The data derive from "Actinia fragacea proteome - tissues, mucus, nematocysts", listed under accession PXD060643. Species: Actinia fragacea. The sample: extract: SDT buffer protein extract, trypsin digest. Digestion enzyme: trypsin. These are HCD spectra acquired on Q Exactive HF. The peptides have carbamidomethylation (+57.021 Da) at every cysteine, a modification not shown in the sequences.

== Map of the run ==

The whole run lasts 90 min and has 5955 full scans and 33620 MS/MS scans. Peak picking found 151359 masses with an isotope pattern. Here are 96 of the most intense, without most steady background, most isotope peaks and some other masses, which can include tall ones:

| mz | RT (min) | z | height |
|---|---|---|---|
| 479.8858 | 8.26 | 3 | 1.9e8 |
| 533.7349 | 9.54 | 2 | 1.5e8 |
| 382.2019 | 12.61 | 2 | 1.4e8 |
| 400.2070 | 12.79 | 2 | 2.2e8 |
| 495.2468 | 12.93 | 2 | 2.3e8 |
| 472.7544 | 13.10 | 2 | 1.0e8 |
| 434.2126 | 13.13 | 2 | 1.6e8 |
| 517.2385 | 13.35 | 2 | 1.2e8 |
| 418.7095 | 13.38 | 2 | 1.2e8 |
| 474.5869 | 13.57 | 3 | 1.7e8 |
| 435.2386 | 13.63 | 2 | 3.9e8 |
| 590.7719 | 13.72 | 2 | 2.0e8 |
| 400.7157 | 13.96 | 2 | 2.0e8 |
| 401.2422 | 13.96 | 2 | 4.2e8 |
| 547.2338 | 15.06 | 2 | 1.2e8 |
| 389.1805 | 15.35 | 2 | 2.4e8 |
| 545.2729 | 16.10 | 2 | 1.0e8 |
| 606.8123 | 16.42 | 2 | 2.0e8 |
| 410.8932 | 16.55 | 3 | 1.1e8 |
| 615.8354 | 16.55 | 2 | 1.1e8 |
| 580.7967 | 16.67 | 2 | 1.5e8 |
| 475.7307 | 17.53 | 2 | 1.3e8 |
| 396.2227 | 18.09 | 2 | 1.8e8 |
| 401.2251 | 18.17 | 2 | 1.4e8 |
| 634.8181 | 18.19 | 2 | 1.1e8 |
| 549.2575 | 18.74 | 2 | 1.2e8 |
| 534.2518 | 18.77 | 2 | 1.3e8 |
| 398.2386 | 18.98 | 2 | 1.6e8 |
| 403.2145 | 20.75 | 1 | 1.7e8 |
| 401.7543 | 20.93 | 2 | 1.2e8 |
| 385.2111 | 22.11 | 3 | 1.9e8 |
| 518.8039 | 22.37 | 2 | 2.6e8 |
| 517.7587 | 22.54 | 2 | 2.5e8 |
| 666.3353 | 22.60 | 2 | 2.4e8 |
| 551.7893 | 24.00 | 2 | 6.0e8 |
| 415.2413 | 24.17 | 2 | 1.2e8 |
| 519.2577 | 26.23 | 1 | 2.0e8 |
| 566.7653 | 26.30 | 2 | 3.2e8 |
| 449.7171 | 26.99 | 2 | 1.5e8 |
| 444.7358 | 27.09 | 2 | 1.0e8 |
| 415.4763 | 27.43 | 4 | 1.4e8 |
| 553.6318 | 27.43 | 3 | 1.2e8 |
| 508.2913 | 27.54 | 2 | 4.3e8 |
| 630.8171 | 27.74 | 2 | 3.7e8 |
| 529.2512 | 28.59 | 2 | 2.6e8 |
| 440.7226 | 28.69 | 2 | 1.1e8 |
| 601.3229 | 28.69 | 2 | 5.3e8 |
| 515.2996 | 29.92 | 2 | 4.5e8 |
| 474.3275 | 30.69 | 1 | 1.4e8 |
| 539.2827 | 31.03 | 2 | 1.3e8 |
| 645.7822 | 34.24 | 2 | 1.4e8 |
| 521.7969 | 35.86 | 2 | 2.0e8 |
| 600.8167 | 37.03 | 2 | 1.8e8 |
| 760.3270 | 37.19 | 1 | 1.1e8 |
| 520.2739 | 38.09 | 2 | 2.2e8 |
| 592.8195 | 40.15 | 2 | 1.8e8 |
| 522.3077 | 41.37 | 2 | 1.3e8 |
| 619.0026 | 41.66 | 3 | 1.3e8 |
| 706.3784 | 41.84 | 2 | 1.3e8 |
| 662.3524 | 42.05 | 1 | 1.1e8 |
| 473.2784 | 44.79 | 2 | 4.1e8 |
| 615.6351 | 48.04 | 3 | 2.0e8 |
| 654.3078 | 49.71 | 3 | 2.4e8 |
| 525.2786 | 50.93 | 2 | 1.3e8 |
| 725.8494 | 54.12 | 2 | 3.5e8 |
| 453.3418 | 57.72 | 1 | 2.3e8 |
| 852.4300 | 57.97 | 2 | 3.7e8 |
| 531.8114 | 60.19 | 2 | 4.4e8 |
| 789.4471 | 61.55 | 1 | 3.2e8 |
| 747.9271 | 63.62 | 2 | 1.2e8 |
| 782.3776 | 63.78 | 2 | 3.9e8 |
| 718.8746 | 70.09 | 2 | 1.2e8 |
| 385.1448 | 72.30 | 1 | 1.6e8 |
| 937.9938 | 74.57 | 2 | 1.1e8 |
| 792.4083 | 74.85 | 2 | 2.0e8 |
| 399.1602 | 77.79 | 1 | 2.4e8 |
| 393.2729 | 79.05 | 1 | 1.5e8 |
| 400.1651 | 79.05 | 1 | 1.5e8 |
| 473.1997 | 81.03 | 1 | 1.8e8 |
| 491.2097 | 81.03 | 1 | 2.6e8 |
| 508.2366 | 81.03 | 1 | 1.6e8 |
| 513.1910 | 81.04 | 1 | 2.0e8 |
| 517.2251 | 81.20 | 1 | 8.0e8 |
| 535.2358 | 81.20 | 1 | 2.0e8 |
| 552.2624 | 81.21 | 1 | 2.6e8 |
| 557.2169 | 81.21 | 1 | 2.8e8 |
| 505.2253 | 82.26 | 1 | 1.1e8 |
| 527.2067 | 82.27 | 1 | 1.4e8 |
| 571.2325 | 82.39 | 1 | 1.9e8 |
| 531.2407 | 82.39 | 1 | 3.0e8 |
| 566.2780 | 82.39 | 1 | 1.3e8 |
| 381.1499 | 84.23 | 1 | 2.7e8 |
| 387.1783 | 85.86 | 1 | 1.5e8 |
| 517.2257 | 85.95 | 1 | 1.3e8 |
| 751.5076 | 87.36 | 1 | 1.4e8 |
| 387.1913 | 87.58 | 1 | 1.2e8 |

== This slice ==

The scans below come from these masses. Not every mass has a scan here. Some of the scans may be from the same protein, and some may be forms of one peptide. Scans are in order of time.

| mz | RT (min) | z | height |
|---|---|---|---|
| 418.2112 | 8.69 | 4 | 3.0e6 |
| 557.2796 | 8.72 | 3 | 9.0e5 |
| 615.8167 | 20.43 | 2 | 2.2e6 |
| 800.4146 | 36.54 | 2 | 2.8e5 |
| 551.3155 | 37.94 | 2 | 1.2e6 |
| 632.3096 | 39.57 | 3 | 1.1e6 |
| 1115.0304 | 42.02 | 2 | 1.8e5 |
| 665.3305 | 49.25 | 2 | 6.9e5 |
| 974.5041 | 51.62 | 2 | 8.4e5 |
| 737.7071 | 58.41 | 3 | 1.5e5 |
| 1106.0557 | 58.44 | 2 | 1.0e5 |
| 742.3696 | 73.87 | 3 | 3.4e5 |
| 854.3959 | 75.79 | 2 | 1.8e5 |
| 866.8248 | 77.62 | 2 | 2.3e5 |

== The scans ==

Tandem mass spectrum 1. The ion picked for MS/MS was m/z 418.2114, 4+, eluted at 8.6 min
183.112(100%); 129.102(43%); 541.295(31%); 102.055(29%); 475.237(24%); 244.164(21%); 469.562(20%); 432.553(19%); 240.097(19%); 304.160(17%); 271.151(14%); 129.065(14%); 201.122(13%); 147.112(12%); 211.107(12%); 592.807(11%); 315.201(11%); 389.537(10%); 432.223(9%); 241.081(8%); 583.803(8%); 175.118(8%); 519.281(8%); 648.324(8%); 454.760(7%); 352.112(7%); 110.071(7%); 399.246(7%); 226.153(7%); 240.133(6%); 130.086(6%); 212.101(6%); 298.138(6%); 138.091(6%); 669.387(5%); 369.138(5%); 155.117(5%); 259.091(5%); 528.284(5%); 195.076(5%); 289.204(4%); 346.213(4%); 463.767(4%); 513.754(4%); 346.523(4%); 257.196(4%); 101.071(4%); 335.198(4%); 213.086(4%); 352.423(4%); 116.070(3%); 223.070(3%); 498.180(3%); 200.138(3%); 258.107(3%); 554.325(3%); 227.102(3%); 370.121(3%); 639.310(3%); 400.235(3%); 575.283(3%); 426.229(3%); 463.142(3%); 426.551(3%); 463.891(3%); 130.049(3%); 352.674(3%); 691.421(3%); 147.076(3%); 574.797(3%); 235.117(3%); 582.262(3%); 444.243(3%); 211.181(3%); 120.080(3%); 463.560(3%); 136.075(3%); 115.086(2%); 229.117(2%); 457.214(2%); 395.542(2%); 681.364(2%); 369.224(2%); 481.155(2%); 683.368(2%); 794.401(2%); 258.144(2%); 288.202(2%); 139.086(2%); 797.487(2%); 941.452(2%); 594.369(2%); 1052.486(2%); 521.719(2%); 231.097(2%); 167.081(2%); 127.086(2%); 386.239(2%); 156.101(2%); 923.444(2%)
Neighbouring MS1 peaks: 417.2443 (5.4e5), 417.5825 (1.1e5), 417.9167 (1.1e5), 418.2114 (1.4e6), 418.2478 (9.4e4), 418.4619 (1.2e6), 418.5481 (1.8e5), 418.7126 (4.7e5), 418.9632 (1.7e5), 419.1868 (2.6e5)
Proposed sequence: EVEQEEEKKPEAPK
Confidence: almost certain
From: Band 4.1-like protein 1 isoform X1 (LOC116298809, A0A6P8IC53, Actinia tenebrosa)
Peaks accounted for: {"129.10": "y(1)-H2O", "541.30": "y(5)", "102.06": "a(1)", "244.16": "y(2)", "271.15": "y(5)^2", "201.12": "a(2)", "147.11": "y(1)", "211.11": "b(2)-H2O", "592.81": "y(10)^2", "315.20": "y(3)", "583.80": "y(10)-H2O^2", "519.28": "y(9)-H2O^2", "648.32": "y(11)-NH3^2", "454.76": "y(8)-H2O^2", "399.25": "y(7)^2", "226.15": "y(2)-H2O", "130.09": "y(1)-NH3", "298.14": "internal PEA", "669.39": "y(6)", "528.28": "y(9)^2", "463.77": "y(8)^2", "101.07": "immonium Q", "335.20": "y(6)^2", "426.23": "y(4)-H2O", "444.24": "y(4)", "229.12": "b(2)", "395.54": "y(10)^3", "797.49": "y(7)", "386.24": "internal EKK"}

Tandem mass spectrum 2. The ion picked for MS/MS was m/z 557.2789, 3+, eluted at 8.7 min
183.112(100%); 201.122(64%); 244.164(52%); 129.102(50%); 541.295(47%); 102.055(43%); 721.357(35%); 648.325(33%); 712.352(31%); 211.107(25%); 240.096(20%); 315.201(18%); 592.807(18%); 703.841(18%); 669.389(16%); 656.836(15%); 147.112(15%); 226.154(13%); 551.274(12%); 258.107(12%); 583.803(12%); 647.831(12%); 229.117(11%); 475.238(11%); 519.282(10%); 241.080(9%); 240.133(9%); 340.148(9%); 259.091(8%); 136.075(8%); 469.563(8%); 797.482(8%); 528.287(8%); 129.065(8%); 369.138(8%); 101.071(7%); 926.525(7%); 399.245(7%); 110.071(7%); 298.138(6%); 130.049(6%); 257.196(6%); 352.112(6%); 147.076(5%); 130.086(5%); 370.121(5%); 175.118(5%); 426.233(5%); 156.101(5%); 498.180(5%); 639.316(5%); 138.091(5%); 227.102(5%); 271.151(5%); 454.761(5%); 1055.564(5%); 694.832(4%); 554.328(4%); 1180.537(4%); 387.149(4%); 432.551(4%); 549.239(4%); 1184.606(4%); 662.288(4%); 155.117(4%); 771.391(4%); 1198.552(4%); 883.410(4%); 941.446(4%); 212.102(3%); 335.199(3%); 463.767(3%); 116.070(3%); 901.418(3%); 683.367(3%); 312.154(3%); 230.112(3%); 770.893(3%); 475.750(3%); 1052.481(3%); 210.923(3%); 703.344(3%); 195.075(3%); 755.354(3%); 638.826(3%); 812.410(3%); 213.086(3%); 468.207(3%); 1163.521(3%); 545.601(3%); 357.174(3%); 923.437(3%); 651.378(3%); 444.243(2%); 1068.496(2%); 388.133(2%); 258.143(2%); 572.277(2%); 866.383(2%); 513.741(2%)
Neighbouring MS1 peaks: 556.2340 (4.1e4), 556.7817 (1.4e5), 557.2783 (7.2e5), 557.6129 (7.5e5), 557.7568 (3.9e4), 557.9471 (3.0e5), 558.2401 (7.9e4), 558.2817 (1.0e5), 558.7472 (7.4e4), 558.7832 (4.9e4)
Same neutral mass as scan 1, at another charge and at about the same time. Recurring here: that scan's y(5)^2, y(6), y(6)^2, y(7), y(7)^2, y(8)^2, y(9)^2 and y(10)^2.
Proposed sequence: EVEQEEEKKPEAPK
Confidence: almost certain
From: Band 4.1-like protein 1 isoform X1 (LOC116298809, A0A6P8IC53, Actinia tenebrosa)
Peaks accounted for: {"201.12": "a(2)", "244.16": "y(2)", "129.10": "y(1)-H2O", "541.30": "y(5)", "102.06": "a(1)", "721.36": "y(12)^2", "648.33": "y(11)-NH3^2", "712.35": "y(12)-H2O^2", "211.11": "b(2)-H2O", "240.10": "internal EQ-H2O", "315.20": "y(3)", "592.81": "y(10)^2", "669.39": "y(6)", "656.84": "y(11)^2", "147.11": "y(1)", "226.15": "y(2)-H2O", "551.27": "p-H2O^3", "258.11": "internal EQ", "583.80": "y(10)-H2O^2", "647.83": "y(11)-H2O^2", "229.12": "b(2)", "519.28": "y(9)-H2O^2", "241.08": "internal EE-H2O", "240.13": "internal EK-H2O", "340.15": "b(3)-H2O", "259.09": "internal EE", "797.48": "y(7)", "528.29": "y(9)^2", "369.14": "internal EQE-H2O", "101.07": "immonium Q", "926.53": "y(8)", "399.25": "y(7)^2", "298.14": "internal PEA", "257.20": "internal KK", "130.09": "y(1)-NH3", "370.12": "internal EEE-H2O", "426.23": "y(4)-H2O", "227.10": "internal PE", "271.15": "y(5)^2", "454.76": "y(8)-H2O^2", "1055.56": "y(9)", "387.15": "internal EQE", "1184.61": "y(10)", "771.39": "y(13)^2 isotope", "335.20": "y(6)^2", "463.77": "y(8)^2", "230.11": "internal EQ-CO", "770.89": "y(13)^2", "468.21": "b(4)-H2O", "357.17": "internal VEQ", "651.38": "y(6)-H2O", "444.24": "y(4)", "388.13": "internal EEE", "258.14": "internal EK"}

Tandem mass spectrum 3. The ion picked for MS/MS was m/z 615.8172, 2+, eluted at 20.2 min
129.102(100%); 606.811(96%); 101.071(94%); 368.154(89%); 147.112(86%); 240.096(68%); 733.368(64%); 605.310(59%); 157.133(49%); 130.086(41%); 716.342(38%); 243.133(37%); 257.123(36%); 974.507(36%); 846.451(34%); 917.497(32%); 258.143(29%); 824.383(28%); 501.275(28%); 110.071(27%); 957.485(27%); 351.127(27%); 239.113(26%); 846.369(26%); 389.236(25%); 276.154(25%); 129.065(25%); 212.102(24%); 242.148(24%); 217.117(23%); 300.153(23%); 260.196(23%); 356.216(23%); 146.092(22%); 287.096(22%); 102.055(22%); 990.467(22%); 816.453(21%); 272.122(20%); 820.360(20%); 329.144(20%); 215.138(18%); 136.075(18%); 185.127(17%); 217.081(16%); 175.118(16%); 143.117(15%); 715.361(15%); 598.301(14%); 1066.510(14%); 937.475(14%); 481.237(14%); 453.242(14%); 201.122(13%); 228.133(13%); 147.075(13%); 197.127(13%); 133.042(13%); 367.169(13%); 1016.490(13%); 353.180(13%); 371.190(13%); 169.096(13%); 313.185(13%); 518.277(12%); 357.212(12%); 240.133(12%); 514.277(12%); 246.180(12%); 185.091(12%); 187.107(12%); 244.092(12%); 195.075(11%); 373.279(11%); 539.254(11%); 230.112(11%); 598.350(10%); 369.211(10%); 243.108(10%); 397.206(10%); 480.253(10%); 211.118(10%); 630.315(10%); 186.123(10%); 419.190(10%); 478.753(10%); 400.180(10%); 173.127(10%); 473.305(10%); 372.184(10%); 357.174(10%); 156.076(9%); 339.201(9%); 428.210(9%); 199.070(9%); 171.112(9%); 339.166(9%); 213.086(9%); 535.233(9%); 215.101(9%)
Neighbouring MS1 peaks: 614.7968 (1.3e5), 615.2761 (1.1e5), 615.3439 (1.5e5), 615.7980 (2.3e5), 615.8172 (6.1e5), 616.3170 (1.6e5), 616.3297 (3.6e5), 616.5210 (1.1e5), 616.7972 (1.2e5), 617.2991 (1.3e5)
Proposed sequence: QQQIQSELEK
Confidence: almost certain
From: Prefoldin subunit 6-like (LOC116308233, A0A6P8J478, Actinia tenebrosa)
Peaks accounted for: {"129.10": "y(1)-H2O", "606.81": "p-H2O^2", "101.07": "a(1)", "368.15": "b(3)-NH3", "147.11": "y(1)", "240.10": "b(2)-NH3", "733.37": "y(6)", "605.31": "y(5)", "130.09": "y(1)-NH3", "716.34": "y(6)-NH3", "243.13": "internal EL", "257.12": "b(2)", "974.51": "y(8)", "846.45": "y(7)", "258.14": "y(2)-H2O", "824.38": "b(7)-H2O", "957.49": "y(8)-NH3", "239.11": "b(2)-H2O", "389.24": "y(3)", "276.15": "y(2)", "242.15": "internal QI", "102.06": "immonium E", "215.14": "internal EL-CO", "217.08": "internal SE", "715.36": "y(6)-H2O", "1066.51": "b(9)-H2O", "937.48": "b(8)-H2O", "481.24": "b(4)-NH3", "367.17": "b(3)-H2O", "518.28": "y(4)", "480.25": "b(4)-H2O", "478.75": "y(8)-H2O^2", "199.07": "internal SE-H2O"}

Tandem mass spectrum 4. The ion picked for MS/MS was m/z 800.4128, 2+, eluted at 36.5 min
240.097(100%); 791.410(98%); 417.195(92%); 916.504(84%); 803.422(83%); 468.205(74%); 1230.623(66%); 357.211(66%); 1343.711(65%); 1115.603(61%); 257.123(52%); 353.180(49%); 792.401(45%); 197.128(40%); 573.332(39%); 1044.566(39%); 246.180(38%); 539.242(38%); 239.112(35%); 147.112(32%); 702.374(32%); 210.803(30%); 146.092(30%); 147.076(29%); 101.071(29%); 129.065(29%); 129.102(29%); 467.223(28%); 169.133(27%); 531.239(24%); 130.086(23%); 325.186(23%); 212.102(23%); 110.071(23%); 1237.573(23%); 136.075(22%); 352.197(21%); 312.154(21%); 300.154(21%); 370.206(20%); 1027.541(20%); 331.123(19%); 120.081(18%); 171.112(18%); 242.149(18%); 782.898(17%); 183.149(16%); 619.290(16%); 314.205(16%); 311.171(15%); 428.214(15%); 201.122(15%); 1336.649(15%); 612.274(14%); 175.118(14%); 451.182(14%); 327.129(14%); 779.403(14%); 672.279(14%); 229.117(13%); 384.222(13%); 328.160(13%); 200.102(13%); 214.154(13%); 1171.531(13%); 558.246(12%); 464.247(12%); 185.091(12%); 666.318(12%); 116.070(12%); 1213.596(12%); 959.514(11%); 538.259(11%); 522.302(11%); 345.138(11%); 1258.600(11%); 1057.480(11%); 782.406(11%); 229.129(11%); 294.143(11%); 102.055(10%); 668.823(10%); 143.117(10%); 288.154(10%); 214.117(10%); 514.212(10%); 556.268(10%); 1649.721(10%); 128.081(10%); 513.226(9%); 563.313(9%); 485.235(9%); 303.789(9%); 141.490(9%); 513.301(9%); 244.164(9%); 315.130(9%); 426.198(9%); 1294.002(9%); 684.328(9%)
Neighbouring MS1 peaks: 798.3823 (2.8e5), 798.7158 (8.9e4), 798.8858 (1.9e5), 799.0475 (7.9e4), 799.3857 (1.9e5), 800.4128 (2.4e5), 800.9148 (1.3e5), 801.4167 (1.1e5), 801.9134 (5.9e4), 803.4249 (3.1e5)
Proposed sequence: QQLDAQLTENNVVK
Confidence: highly likely
From: Prefoldin subunit 6-like (LOC116308233, A0A6P8J478, Actinia tenebrosa)
Peaks accounted for: {"240.10": "b(2)-NH3", "791.41": "p-H2O^2", "916.50": "y(8)", "803.42": "y(7)", "468.21": "b(4)-NH3", "1230.62": "y(11)", "1343.71": "y(12)", "1115.60": "y(10)", "257.12": "b(2)", "353.18": "b(3)-NH3", "573.33": "y(5)", "1044.57": "y(9)", "246.18": "y(2)", "539.24": "b(5)-NH3", "239.11": "b(2)-H2O", "147.11": "y(1)", "702.37": "y(6)", "101.07": "a(1)", "129.10": "y(1)-H2O", "467.22": "b(4)-H2O", "130.09": "y(1)-NH3", "1237.57": "b(11)-H2O", "352.20": "b(3)-H2O", "300.15": "internal LDA", "370.21": "b(3)", "1027.54": "y(9)-NH3", "242.15": "internal QL", "428.21": "internal QLDA", "201.12": "internal LD-CO", "1336.65": "b(12)-H2O", "327.13": "internal TEN-H2O", "779.40": "b(7)-H2O", "229.12": "internal LD", "328.16": "internal NNV", "200.10": "internal AQ", "214.15": "internal QL-CO", "666.32": "b(6)-H2O", "1213.60": "y(11)-NH3", "538.26": "b(5)-H2O", "345.14": "internal TEN", "229.13": "a(2)", "102.06": "immonium E", "214.12": "internal NV", "556.27": "b(5)", "485.24": "b(4)", "315.13": "internal DAQ", "684.33": "b(6)"}

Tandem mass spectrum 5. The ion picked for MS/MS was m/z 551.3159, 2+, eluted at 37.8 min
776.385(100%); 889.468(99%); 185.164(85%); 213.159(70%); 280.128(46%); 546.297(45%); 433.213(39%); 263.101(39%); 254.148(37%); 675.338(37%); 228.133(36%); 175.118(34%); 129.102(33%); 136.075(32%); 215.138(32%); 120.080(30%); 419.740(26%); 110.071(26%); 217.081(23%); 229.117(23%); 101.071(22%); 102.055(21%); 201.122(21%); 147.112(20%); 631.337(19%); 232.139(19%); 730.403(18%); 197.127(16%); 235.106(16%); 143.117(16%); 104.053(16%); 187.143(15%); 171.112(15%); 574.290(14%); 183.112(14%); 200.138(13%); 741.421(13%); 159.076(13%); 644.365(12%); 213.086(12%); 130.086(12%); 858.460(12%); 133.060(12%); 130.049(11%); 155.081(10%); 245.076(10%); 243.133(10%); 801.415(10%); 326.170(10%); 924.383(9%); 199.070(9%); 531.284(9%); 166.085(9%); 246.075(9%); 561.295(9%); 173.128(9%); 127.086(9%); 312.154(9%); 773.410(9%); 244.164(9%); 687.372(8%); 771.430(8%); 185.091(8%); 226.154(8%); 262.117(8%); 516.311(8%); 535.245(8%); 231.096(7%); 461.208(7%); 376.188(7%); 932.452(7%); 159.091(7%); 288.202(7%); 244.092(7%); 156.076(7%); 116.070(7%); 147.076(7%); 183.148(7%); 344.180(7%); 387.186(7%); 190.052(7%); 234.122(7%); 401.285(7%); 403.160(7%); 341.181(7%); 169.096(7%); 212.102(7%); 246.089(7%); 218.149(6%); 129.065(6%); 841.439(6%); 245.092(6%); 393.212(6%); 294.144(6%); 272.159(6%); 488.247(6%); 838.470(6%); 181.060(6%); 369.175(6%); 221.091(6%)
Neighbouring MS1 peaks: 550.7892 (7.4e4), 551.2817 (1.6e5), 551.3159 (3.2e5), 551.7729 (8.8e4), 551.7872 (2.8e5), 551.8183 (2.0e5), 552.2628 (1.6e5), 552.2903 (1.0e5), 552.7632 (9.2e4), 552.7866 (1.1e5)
Proposed sequence: LVITELGSNR
Confidence: almost certain
From: Inositol-1-monophosphatase (LOC116296610, A0A6P8I709, Actinia tenebrosa)
Peaks accounted for: {"776.39": "y(7)", "889.47": "y(8)", "185.16": "a(2)", "213.16": "b(2)", "546.30": "y(5)", "433.21": "y(4)", "675.34": "y(6)", "175.12": "y(1)", "102.06": "immonium E", "326.17": "internal ITE-H2O", "376.19": "y(3)", "344.18": "internal ITE", "387.19": "internal ELGS"}

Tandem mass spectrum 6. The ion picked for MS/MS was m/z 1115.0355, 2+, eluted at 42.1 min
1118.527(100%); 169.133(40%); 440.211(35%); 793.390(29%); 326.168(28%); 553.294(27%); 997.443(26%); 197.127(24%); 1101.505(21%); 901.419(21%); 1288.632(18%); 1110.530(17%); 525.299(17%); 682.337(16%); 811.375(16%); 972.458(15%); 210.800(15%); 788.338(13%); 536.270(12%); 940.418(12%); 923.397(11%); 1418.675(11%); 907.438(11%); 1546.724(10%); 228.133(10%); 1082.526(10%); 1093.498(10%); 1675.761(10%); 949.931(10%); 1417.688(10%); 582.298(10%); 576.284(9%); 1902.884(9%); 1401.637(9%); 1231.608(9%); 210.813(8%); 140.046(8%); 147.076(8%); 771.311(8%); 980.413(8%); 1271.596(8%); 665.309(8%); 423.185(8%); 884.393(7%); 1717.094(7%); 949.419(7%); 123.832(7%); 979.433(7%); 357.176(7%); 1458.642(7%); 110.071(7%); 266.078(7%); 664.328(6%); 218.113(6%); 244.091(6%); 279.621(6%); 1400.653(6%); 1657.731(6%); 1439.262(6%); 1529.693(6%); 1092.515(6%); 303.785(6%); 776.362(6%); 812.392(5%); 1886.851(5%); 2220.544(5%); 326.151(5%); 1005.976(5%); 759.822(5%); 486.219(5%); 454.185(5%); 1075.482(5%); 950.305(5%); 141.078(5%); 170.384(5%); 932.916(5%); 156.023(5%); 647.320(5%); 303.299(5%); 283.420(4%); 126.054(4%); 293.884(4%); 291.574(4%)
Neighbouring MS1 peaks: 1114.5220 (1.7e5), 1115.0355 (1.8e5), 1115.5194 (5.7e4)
Proposed sequence: no peptide assigned

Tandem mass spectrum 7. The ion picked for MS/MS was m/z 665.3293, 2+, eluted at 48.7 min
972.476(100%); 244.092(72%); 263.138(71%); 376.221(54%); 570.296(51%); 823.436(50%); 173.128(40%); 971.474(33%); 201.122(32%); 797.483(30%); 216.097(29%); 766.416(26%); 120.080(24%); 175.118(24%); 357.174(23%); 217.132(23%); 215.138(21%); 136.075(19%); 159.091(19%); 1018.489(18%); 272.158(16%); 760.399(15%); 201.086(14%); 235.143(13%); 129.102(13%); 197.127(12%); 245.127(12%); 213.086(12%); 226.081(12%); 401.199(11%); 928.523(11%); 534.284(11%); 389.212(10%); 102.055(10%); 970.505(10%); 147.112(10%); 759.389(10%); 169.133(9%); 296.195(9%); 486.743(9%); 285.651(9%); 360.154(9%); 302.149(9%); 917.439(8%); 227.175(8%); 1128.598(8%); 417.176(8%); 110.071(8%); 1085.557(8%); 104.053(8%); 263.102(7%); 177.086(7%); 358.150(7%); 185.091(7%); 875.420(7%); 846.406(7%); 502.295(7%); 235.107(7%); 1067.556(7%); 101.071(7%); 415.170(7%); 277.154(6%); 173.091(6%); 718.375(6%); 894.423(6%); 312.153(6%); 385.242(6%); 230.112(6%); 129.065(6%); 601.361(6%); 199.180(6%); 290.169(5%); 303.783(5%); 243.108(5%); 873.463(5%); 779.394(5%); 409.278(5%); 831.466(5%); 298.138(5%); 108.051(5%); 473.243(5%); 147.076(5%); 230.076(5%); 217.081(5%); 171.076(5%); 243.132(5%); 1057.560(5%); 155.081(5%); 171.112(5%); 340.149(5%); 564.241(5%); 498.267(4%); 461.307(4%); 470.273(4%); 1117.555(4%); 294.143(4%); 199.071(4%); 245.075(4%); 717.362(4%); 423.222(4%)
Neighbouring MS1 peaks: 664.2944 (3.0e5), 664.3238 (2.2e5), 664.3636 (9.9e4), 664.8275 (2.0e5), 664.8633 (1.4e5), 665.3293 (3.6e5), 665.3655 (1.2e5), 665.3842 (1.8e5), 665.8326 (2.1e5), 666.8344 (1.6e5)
Proposed sequence: FDPFGPVPPGGSR
Confidence: almost certain
From: Proteasome inhibitor PI31 subunit (LOC116297691, A0A6P8IAU1, Actinia tenebrosa)
Peaks accounted for: {"570.30": "y(6)", "823.44": "y(9)", "766.42": "y(8)", "120.08": "immonium F", "175.12": "y(1)", "534.28": "y(11)^2", "970.51": "y(10)", "285.65": "y(6)^2", "360.15": "b(3)", "263.10": "b(2)", "235.11": "a(2)", "1067.56": "y(11)", "473.24": "y(5)", "564.24": "b(5)"}

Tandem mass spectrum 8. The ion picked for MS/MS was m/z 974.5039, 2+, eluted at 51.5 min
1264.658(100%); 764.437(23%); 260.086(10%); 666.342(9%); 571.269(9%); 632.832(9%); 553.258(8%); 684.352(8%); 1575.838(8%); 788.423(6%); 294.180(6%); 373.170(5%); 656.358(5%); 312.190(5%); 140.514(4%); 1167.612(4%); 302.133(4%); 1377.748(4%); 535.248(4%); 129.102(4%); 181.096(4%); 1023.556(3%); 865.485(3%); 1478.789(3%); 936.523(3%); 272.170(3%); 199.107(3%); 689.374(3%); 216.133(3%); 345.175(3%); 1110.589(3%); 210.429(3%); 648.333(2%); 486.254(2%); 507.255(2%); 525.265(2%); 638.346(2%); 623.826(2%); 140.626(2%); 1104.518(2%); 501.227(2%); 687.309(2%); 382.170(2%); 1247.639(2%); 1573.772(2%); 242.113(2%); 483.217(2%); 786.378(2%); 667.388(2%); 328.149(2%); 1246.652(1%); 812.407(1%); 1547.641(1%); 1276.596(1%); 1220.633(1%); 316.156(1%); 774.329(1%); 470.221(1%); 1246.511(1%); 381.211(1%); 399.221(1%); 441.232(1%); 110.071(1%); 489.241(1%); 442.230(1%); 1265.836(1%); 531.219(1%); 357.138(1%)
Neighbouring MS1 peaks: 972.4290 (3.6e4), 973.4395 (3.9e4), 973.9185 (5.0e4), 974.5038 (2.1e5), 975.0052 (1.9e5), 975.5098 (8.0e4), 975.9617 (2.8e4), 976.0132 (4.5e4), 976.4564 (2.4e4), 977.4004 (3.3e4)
Proposed sequence: SGDLPTLPGSSATPPGQLPR
Confidence: almost certain
From: Proteasome inhibitor PI31 subunit (LOC116297691, A0A6P8IAU1, Actinia tenebrosa)
Peaks accounted for: {"1264.66": "y(13)", "764.44": "y(7)", "260.09": "b(3)", "666.34": "b(7)-H2O", "571.27": "b(6)", "632.83": "y(13)^2", "553.26": "b(6)-H2O", "684.35": "b(7)", "1575.84": "y(16)", "788.42": "y(16)^2", "294.18": "internal LPT-H2O", "373.17": "b(4)", "656.36": "a(7)", "312.19": "internal LPT", "1167.61": "y(12)", "1377.75": "y(14)", "181.10": "internal PT-H2O", "1023.56": "y(10)", "865.49": "y(8)", "1478.79": "y(15)", "936.52": "y(9)", "272.17": "y(2)", "199.11": "internal PT", "689.37": "y(14)^2", "345.18": "a(4)", "1110.59": "y(11)", "623.83": "y(13)-H2O^2", "501.23": "internal PGSSAT", "1247.64": "y(13)-NH3", "242.11": "internal PGS", "667.39": "y(6)", "1246.65": "y(13)-H2O", "470.22": "b(5)", "442.23": "a(5)"}

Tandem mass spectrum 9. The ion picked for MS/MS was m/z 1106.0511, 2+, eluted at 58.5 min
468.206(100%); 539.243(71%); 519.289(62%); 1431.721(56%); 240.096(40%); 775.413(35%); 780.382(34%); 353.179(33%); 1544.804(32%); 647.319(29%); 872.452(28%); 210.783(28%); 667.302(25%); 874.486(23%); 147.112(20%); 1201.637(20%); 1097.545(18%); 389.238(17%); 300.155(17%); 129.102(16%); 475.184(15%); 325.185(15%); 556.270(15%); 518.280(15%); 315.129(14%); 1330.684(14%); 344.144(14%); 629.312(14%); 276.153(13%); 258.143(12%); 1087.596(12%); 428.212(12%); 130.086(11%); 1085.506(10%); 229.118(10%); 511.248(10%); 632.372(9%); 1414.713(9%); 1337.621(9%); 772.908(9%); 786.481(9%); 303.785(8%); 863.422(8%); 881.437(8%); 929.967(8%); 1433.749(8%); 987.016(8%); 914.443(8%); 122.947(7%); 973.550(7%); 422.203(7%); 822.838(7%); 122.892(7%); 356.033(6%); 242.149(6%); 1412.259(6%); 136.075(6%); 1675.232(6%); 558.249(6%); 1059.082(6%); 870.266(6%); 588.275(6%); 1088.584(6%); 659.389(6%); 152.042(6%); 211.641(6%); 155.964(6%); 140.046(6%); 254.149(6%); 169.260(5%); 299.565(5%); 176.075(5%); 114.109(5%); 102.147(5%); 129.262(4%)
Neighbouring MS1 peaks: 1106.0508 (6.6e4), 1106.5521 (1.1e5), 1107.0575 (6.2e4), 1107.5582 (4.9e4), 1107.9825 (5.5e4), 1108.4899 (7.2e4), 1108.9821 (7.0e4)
Proposed sequence: (-17.03)-QQLDAQLTENNVVKEELEK
Confidence: highly likely
From: Prefoldin subunit 6-like (LOC116308233, A0A6P8J478, Actinia tenebrosa)
Peaks accounted for: {"468.21": "b(4)", "539.24": "b(5)", "1431.72": "y(12)", "240.10": "b(2)", "775.41": "y(6)", "780.38": "b(7)", "353.18": "b(3)", "1544.80": "y(13)", "647.32": "y(5)", "872.45": "y(15)^2", "667.30": "b(6)", "874.49": "y(7)", "147.11": "y(1)", "1201.64": "y(10)", "1097.55": "p-NH3^2", "389.24": "y(3)", "300.16": "internal LDA", "129.10": "y(1)-H2O", "325.19": "a(3)", "518.28": "y(4)", "315.13": "internal DAQ", "1330.68": "y(11)", "629.31": "y(5)-H2O", "276.15": "y(2)", "258.14": "y(2)-H2O", "1087.60": "y(9)", "428.21": "internal QLDA", "130.09": "y(1)-NH3", "229.12": "internal LD", "511.25": "a(5)", "1414.71": "y(12)-NH3", "1337.62": "b(12)", "772.91": "y(13)^2", "863.42": "b(8)-H2O", "881.44": "b(8)", "929.97": "y(16)^2", "973.55": "y(8)", "242.15": "internal QL"}

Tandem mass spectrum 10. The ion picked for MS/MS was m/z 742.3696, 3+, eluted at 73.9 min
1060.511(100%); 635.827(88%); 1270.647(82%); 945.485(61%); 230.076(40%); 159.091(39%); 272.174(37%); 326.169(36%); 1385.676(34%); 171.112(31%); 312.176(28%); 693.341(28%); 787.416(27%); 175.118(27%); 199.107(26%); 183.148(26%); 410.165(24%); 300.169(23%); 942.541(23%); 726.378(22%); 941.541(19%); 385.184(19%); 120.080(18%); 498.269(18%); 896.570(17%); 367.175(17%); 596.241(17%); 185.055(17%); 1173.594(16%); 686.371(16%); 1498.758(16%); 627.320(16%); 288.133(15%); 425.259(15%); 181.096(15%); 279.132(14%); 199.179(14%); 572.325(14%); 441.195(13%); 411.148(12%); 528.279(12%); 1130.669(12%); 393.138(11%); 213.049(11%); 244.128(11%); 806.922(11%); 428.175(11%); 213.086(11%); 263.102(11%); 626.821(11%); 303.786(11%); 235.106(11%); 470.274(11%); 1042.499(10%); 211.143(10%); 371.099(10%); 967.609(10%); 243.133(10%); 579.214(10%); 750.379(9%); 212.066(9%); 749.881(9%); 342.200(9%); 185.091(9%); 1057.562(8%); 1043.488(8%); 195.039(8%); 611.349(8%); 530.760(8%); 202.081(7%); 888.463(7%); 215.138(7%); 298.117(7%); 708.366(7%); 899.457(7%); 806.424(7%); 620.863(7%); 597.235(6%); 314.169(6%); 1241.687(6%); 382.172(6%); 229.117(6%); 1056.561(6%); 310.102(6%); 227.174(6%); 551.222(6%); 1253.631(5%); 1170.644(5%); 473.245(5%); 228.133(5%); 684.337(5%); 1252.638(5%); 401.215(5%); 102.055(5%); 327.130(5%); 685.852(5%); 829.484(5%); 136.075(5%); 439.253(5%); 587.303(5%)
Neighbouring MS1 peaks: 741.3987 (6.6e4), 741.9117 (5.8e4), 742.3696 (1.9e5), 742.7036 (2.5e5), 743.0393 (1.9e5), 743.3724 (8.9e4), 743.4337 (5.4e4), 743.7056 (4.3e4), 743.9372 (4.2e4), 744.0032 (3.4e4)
Proposed sequence: DNPTWIIDPIDGTTNFIHR
Confidence: almost certain
From: Inositol-1-monophosphatase (LOC116296610, A0A6P8I709, Actinia tenebrosa)
Peaks accounted for: {"1060.51": "y(9)", "635.83": "y(11)^2", "1270.65": "y(11)", "945.49": "y(8)", "230.08": "b(2)", "159.09": "immonium W", "272.17": "internal WI-CO", "326.17": "internal IDP", "1385.68": "y(12)", "171.11": "internal PT-CO", "312.18": "y(2)", "693.34": "y(12)^2", "787.42": "y(6)", "175.12": "y(1)", "199.11": "internal PT", "183.15": "internal PI-CO", "410.17": "b(4)-H2O", "300.17": "internal WI", "726.38": "internal PTWIID", "385.18": "internal PTW", "120.08": "immonium F", "498.27": "internal PTWI", "367.18": "internal PTW-H2O", "596.24": "b(5)-H2O", "1173.59": "y(10)", "686.37": "y(5)", "1498.76": "y(13)", "627.32": "y(11)-NH3^2", "288.13": "internal TW", "425.26": "y(3)", "181.10": "internal PT-H2O", "199.18": "internal II-CO", "572.33": "y(4)", "441.20": "internal DPID", "411.15": "b(4)-NH3", "528.28": "internal WIID", "213.05": "b(2)-NH3", "806.92": "y(14)^2 isotope", "428.18": "b(4)", "213.09": "internal DP", "626.82": "y(11)-H2O^2", "1042.50": "y(9)-H2O", "211.14": "internal PI", "750.38": "y(13)^2 isotope", "212.07": "b(2)-H2O", "749.88": "y(13)^2", "342.20": "internal IID", "185.09": "internal DP-CO", "1043.49": "y(9)-NH3", "611.35": "internal PTWII", "530.76": "y(9)^2", "202.08": "a(2)", "888.46": "y(7)", "899.46": "y(15)^2", "806.42": "y(14)^2", "229.12": "internal ID", "310.10": "b(3)-NH3", "227.17": "internal II", "1253.63": "y(11)-NH3", "473.25": "y(8)^2", "684.34": "y(12)-H2O^2", "1252.64": "y(11)-H2O", "401.22": "internal TWI", "327.13": "b(3)", "439.25": "internal IIDP", "587.30": "y(10)^2"}

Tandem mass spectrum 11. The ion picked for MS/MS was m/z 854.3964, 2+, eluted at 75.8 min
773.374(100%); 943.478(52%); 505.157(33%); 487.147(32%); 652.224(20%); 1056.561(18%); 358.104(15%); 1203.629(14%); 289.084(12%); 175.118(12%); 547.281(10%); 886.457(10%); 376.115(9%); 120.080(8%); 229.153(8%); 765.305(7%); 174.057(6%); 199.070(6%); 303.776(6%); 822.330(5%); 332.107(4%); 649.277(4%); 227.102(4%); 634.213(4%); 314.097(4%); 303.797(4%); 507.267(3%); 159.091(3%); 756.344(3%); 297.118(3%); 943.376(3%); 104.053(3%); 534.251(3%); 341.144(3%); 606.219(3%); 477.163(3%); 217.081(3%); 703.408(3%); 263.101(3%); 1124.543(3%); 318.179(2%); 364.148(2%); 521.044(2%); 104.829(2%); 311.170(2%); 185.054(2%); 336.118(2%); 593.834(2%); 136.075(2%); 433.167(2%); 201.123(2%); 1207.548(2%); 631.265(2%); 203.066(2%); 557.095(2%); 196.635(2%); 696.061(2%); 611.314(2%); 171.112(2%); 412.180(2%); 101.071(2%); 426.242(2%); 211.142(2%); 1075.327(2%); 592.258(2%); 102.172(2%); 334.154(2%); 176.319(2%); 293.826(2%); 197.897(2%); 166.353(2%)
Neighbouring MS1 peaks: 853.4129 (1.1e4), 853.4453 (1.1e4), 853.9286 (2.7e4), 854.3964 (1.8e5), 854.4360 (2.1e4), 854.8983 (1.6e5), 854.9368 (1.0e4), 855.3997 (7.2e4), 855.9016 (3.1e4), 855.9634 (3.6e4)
Proposed sequence: (+42.01)-MDSEFLGIPEGSLDR
Confidence: almost certain
From: Guanine nucleotide exchange factor for Rab-3A-like (LOC116300232, A0A6P8IE66, Actinia tenebrosa)
Peaks accounted for: {"773.37": "y(7)", "943.48": "y(9)", "505.16": "b(4)", "487.15": "b(4)-H2O", "652.22": "b(5)", "1056.56": "y(10)", "358.10": "b(3)-H2O", "1203.63": "y(11)", "289.08": "b(2)", "175.12": "y(1)", "547.28": "y(5)", "886.46": "y(8)", "376.12": "b(3)", "120.08": "immonium F", "765.31": "b(6)", "174.06": "b(1)", "199.07": "internal SE-H2O", "822.33": "b(7)", "332.11": "internal DSE", "227.10": "internal PE", "634.21": "b(5)-H2O", "314.10": "internal DSE-H2O", "756.34": "y(7)-NH3", "104.05": "immonium M", "477.16": "a(4)", "217.08": "internal SE", "318.18": "internal FLG", "364.15": "internal SEF", "185.05": "internal DS-H2O", "201.12": "internal SL", "203.07": "internal DS", "171.11": "internal LG", "211.14": "internal IP"}

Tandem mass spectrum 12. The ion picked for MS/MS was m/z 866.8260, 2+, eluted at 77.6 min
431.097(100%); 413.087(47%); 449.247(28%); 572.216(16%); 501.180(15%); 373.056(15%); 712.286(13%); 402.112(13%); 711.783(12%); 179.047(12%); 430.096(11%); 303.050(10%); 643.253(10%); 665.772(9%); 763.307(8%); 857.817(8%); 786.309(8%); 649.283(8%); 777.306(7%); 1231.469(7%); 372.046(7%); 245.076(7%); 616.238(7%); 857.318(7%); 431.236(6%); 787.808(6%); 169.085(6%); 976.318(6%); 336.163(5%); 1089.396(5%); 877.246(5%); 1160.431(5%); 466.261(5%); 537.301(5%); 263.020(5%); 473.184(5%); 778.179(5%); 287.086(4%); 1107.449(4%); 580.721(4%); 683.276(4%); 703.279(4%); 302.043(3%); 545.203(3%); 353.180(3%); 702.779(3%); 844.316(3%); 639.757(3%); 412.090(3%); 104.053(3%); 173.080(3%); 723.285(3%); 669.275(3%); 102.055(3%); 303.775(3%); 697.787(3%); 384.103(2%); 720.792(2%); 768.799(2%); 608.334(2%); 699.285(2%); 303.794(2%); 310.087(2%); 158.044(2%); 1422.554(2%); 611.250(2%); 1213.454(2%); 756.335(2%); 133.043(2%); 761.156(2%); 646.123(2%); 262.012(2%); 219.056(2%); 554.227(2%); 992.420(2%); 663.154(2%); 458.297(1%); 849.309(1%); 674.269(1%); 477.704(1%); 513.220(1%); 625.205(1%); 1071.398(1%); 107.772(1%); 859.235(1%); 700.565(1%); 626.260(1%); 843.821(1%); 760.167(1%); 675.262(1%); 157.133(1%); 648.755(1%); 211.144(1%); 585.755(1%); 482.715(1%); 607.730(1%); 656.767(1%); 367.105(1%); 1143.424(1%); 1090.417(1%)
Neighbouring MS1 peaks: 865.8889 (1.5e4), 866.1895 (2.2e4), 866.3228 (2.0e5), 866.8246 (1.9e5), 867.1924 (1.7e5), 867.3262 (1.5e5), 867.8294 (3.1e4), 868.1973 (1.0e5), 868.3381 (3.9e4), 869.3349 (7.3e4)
Proposed sequence: no peptide assigned

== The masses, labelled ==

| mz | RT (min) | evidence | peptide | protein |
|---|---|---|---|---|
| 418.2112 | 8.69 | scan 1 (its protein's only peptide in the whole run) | EVEQEEEKKPEAPK | Band 4.1-like protein 1 isoform X1 (A0A6P8IC53) (rests on one peptide) |
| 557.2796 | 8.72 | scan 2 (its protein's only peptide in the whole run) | EVEQEEEKKPEAPK | Band 4.1-like protein 1 isoform X1 (A0A6P8IC53) (rests on one peptide) |
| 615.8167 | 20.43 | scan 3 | QQQIQSELEK | Prefoldin subunit 6-like (A0A6P8J478) |
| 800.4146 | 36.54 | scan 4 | QQLDAQLTENNVVK | Prefoldin subunit 6-like (A0A6P8J478) |
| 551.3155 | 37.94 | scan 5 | LVITELGSNR | Inositol-1-monophosphatase (A0A6P8I709) |
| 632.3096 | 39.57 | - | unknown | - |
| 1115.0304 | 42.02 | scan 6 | unknown | - |
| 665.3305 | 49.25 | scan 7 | FDPFGPVPPGGSR | Proteasome inhibitor PI31 subunit (A0A6P8IAU1) |
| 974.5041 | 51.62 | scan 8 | SGDLPTLPGSSATPPGQLPR | Proteasome inhibitor PI31 subunit (A0A6P8IAU1) |
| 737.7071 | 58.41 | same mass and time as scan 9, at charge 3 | (-17.03)-QQLDAQLTENNVVKEELEK | Prefoldin subunit 6-like (A0A6P8J478) |
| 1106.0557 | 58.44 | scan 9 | (-17.03)-QQLDAQLTENNVVKEELEK | Prefoldin subunit 6-like (A0A6P8J478) |
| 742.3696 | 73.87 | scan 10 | DNPTWIIDPIDGTTNFIHR | Inositol-1-monophosphatase (A0A6P8I709) |
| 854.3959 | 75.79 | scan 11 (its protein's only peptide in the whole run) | (+42.01)-MDSEFLGIPEGSLDR | Guanine nucleotide exchange factor for Rab-3A-like (A0A6P8IE66) (rests on one peptide) |
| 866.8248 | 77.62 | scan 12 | unknown | - |

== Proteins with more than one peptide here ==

- Scans 3, 4 and 9: 3 peptides of Prefoldin subunit 6-like (LOC116308233, A0A6P8J478, Actinia tenebrosa). These scans cover residues 9-18 and 34-52 of its 129 residues.
- Scans 5 and 10: 2 peptides of Inositol-1-monophosphatase (LOC116296610, A0A6P8I709, Actinia tenebrosa). These scans cover residues 83-101 and 158-167 of its 276 residues.
- Scans 7 and 8: 2 peptides of Proteasome inhibitor PI31 subunit (LOC116297691, A0A6P8IAU1, Actinia tenebrosa). These scans cover residues 233-252 and 261-273 of its 299 residues.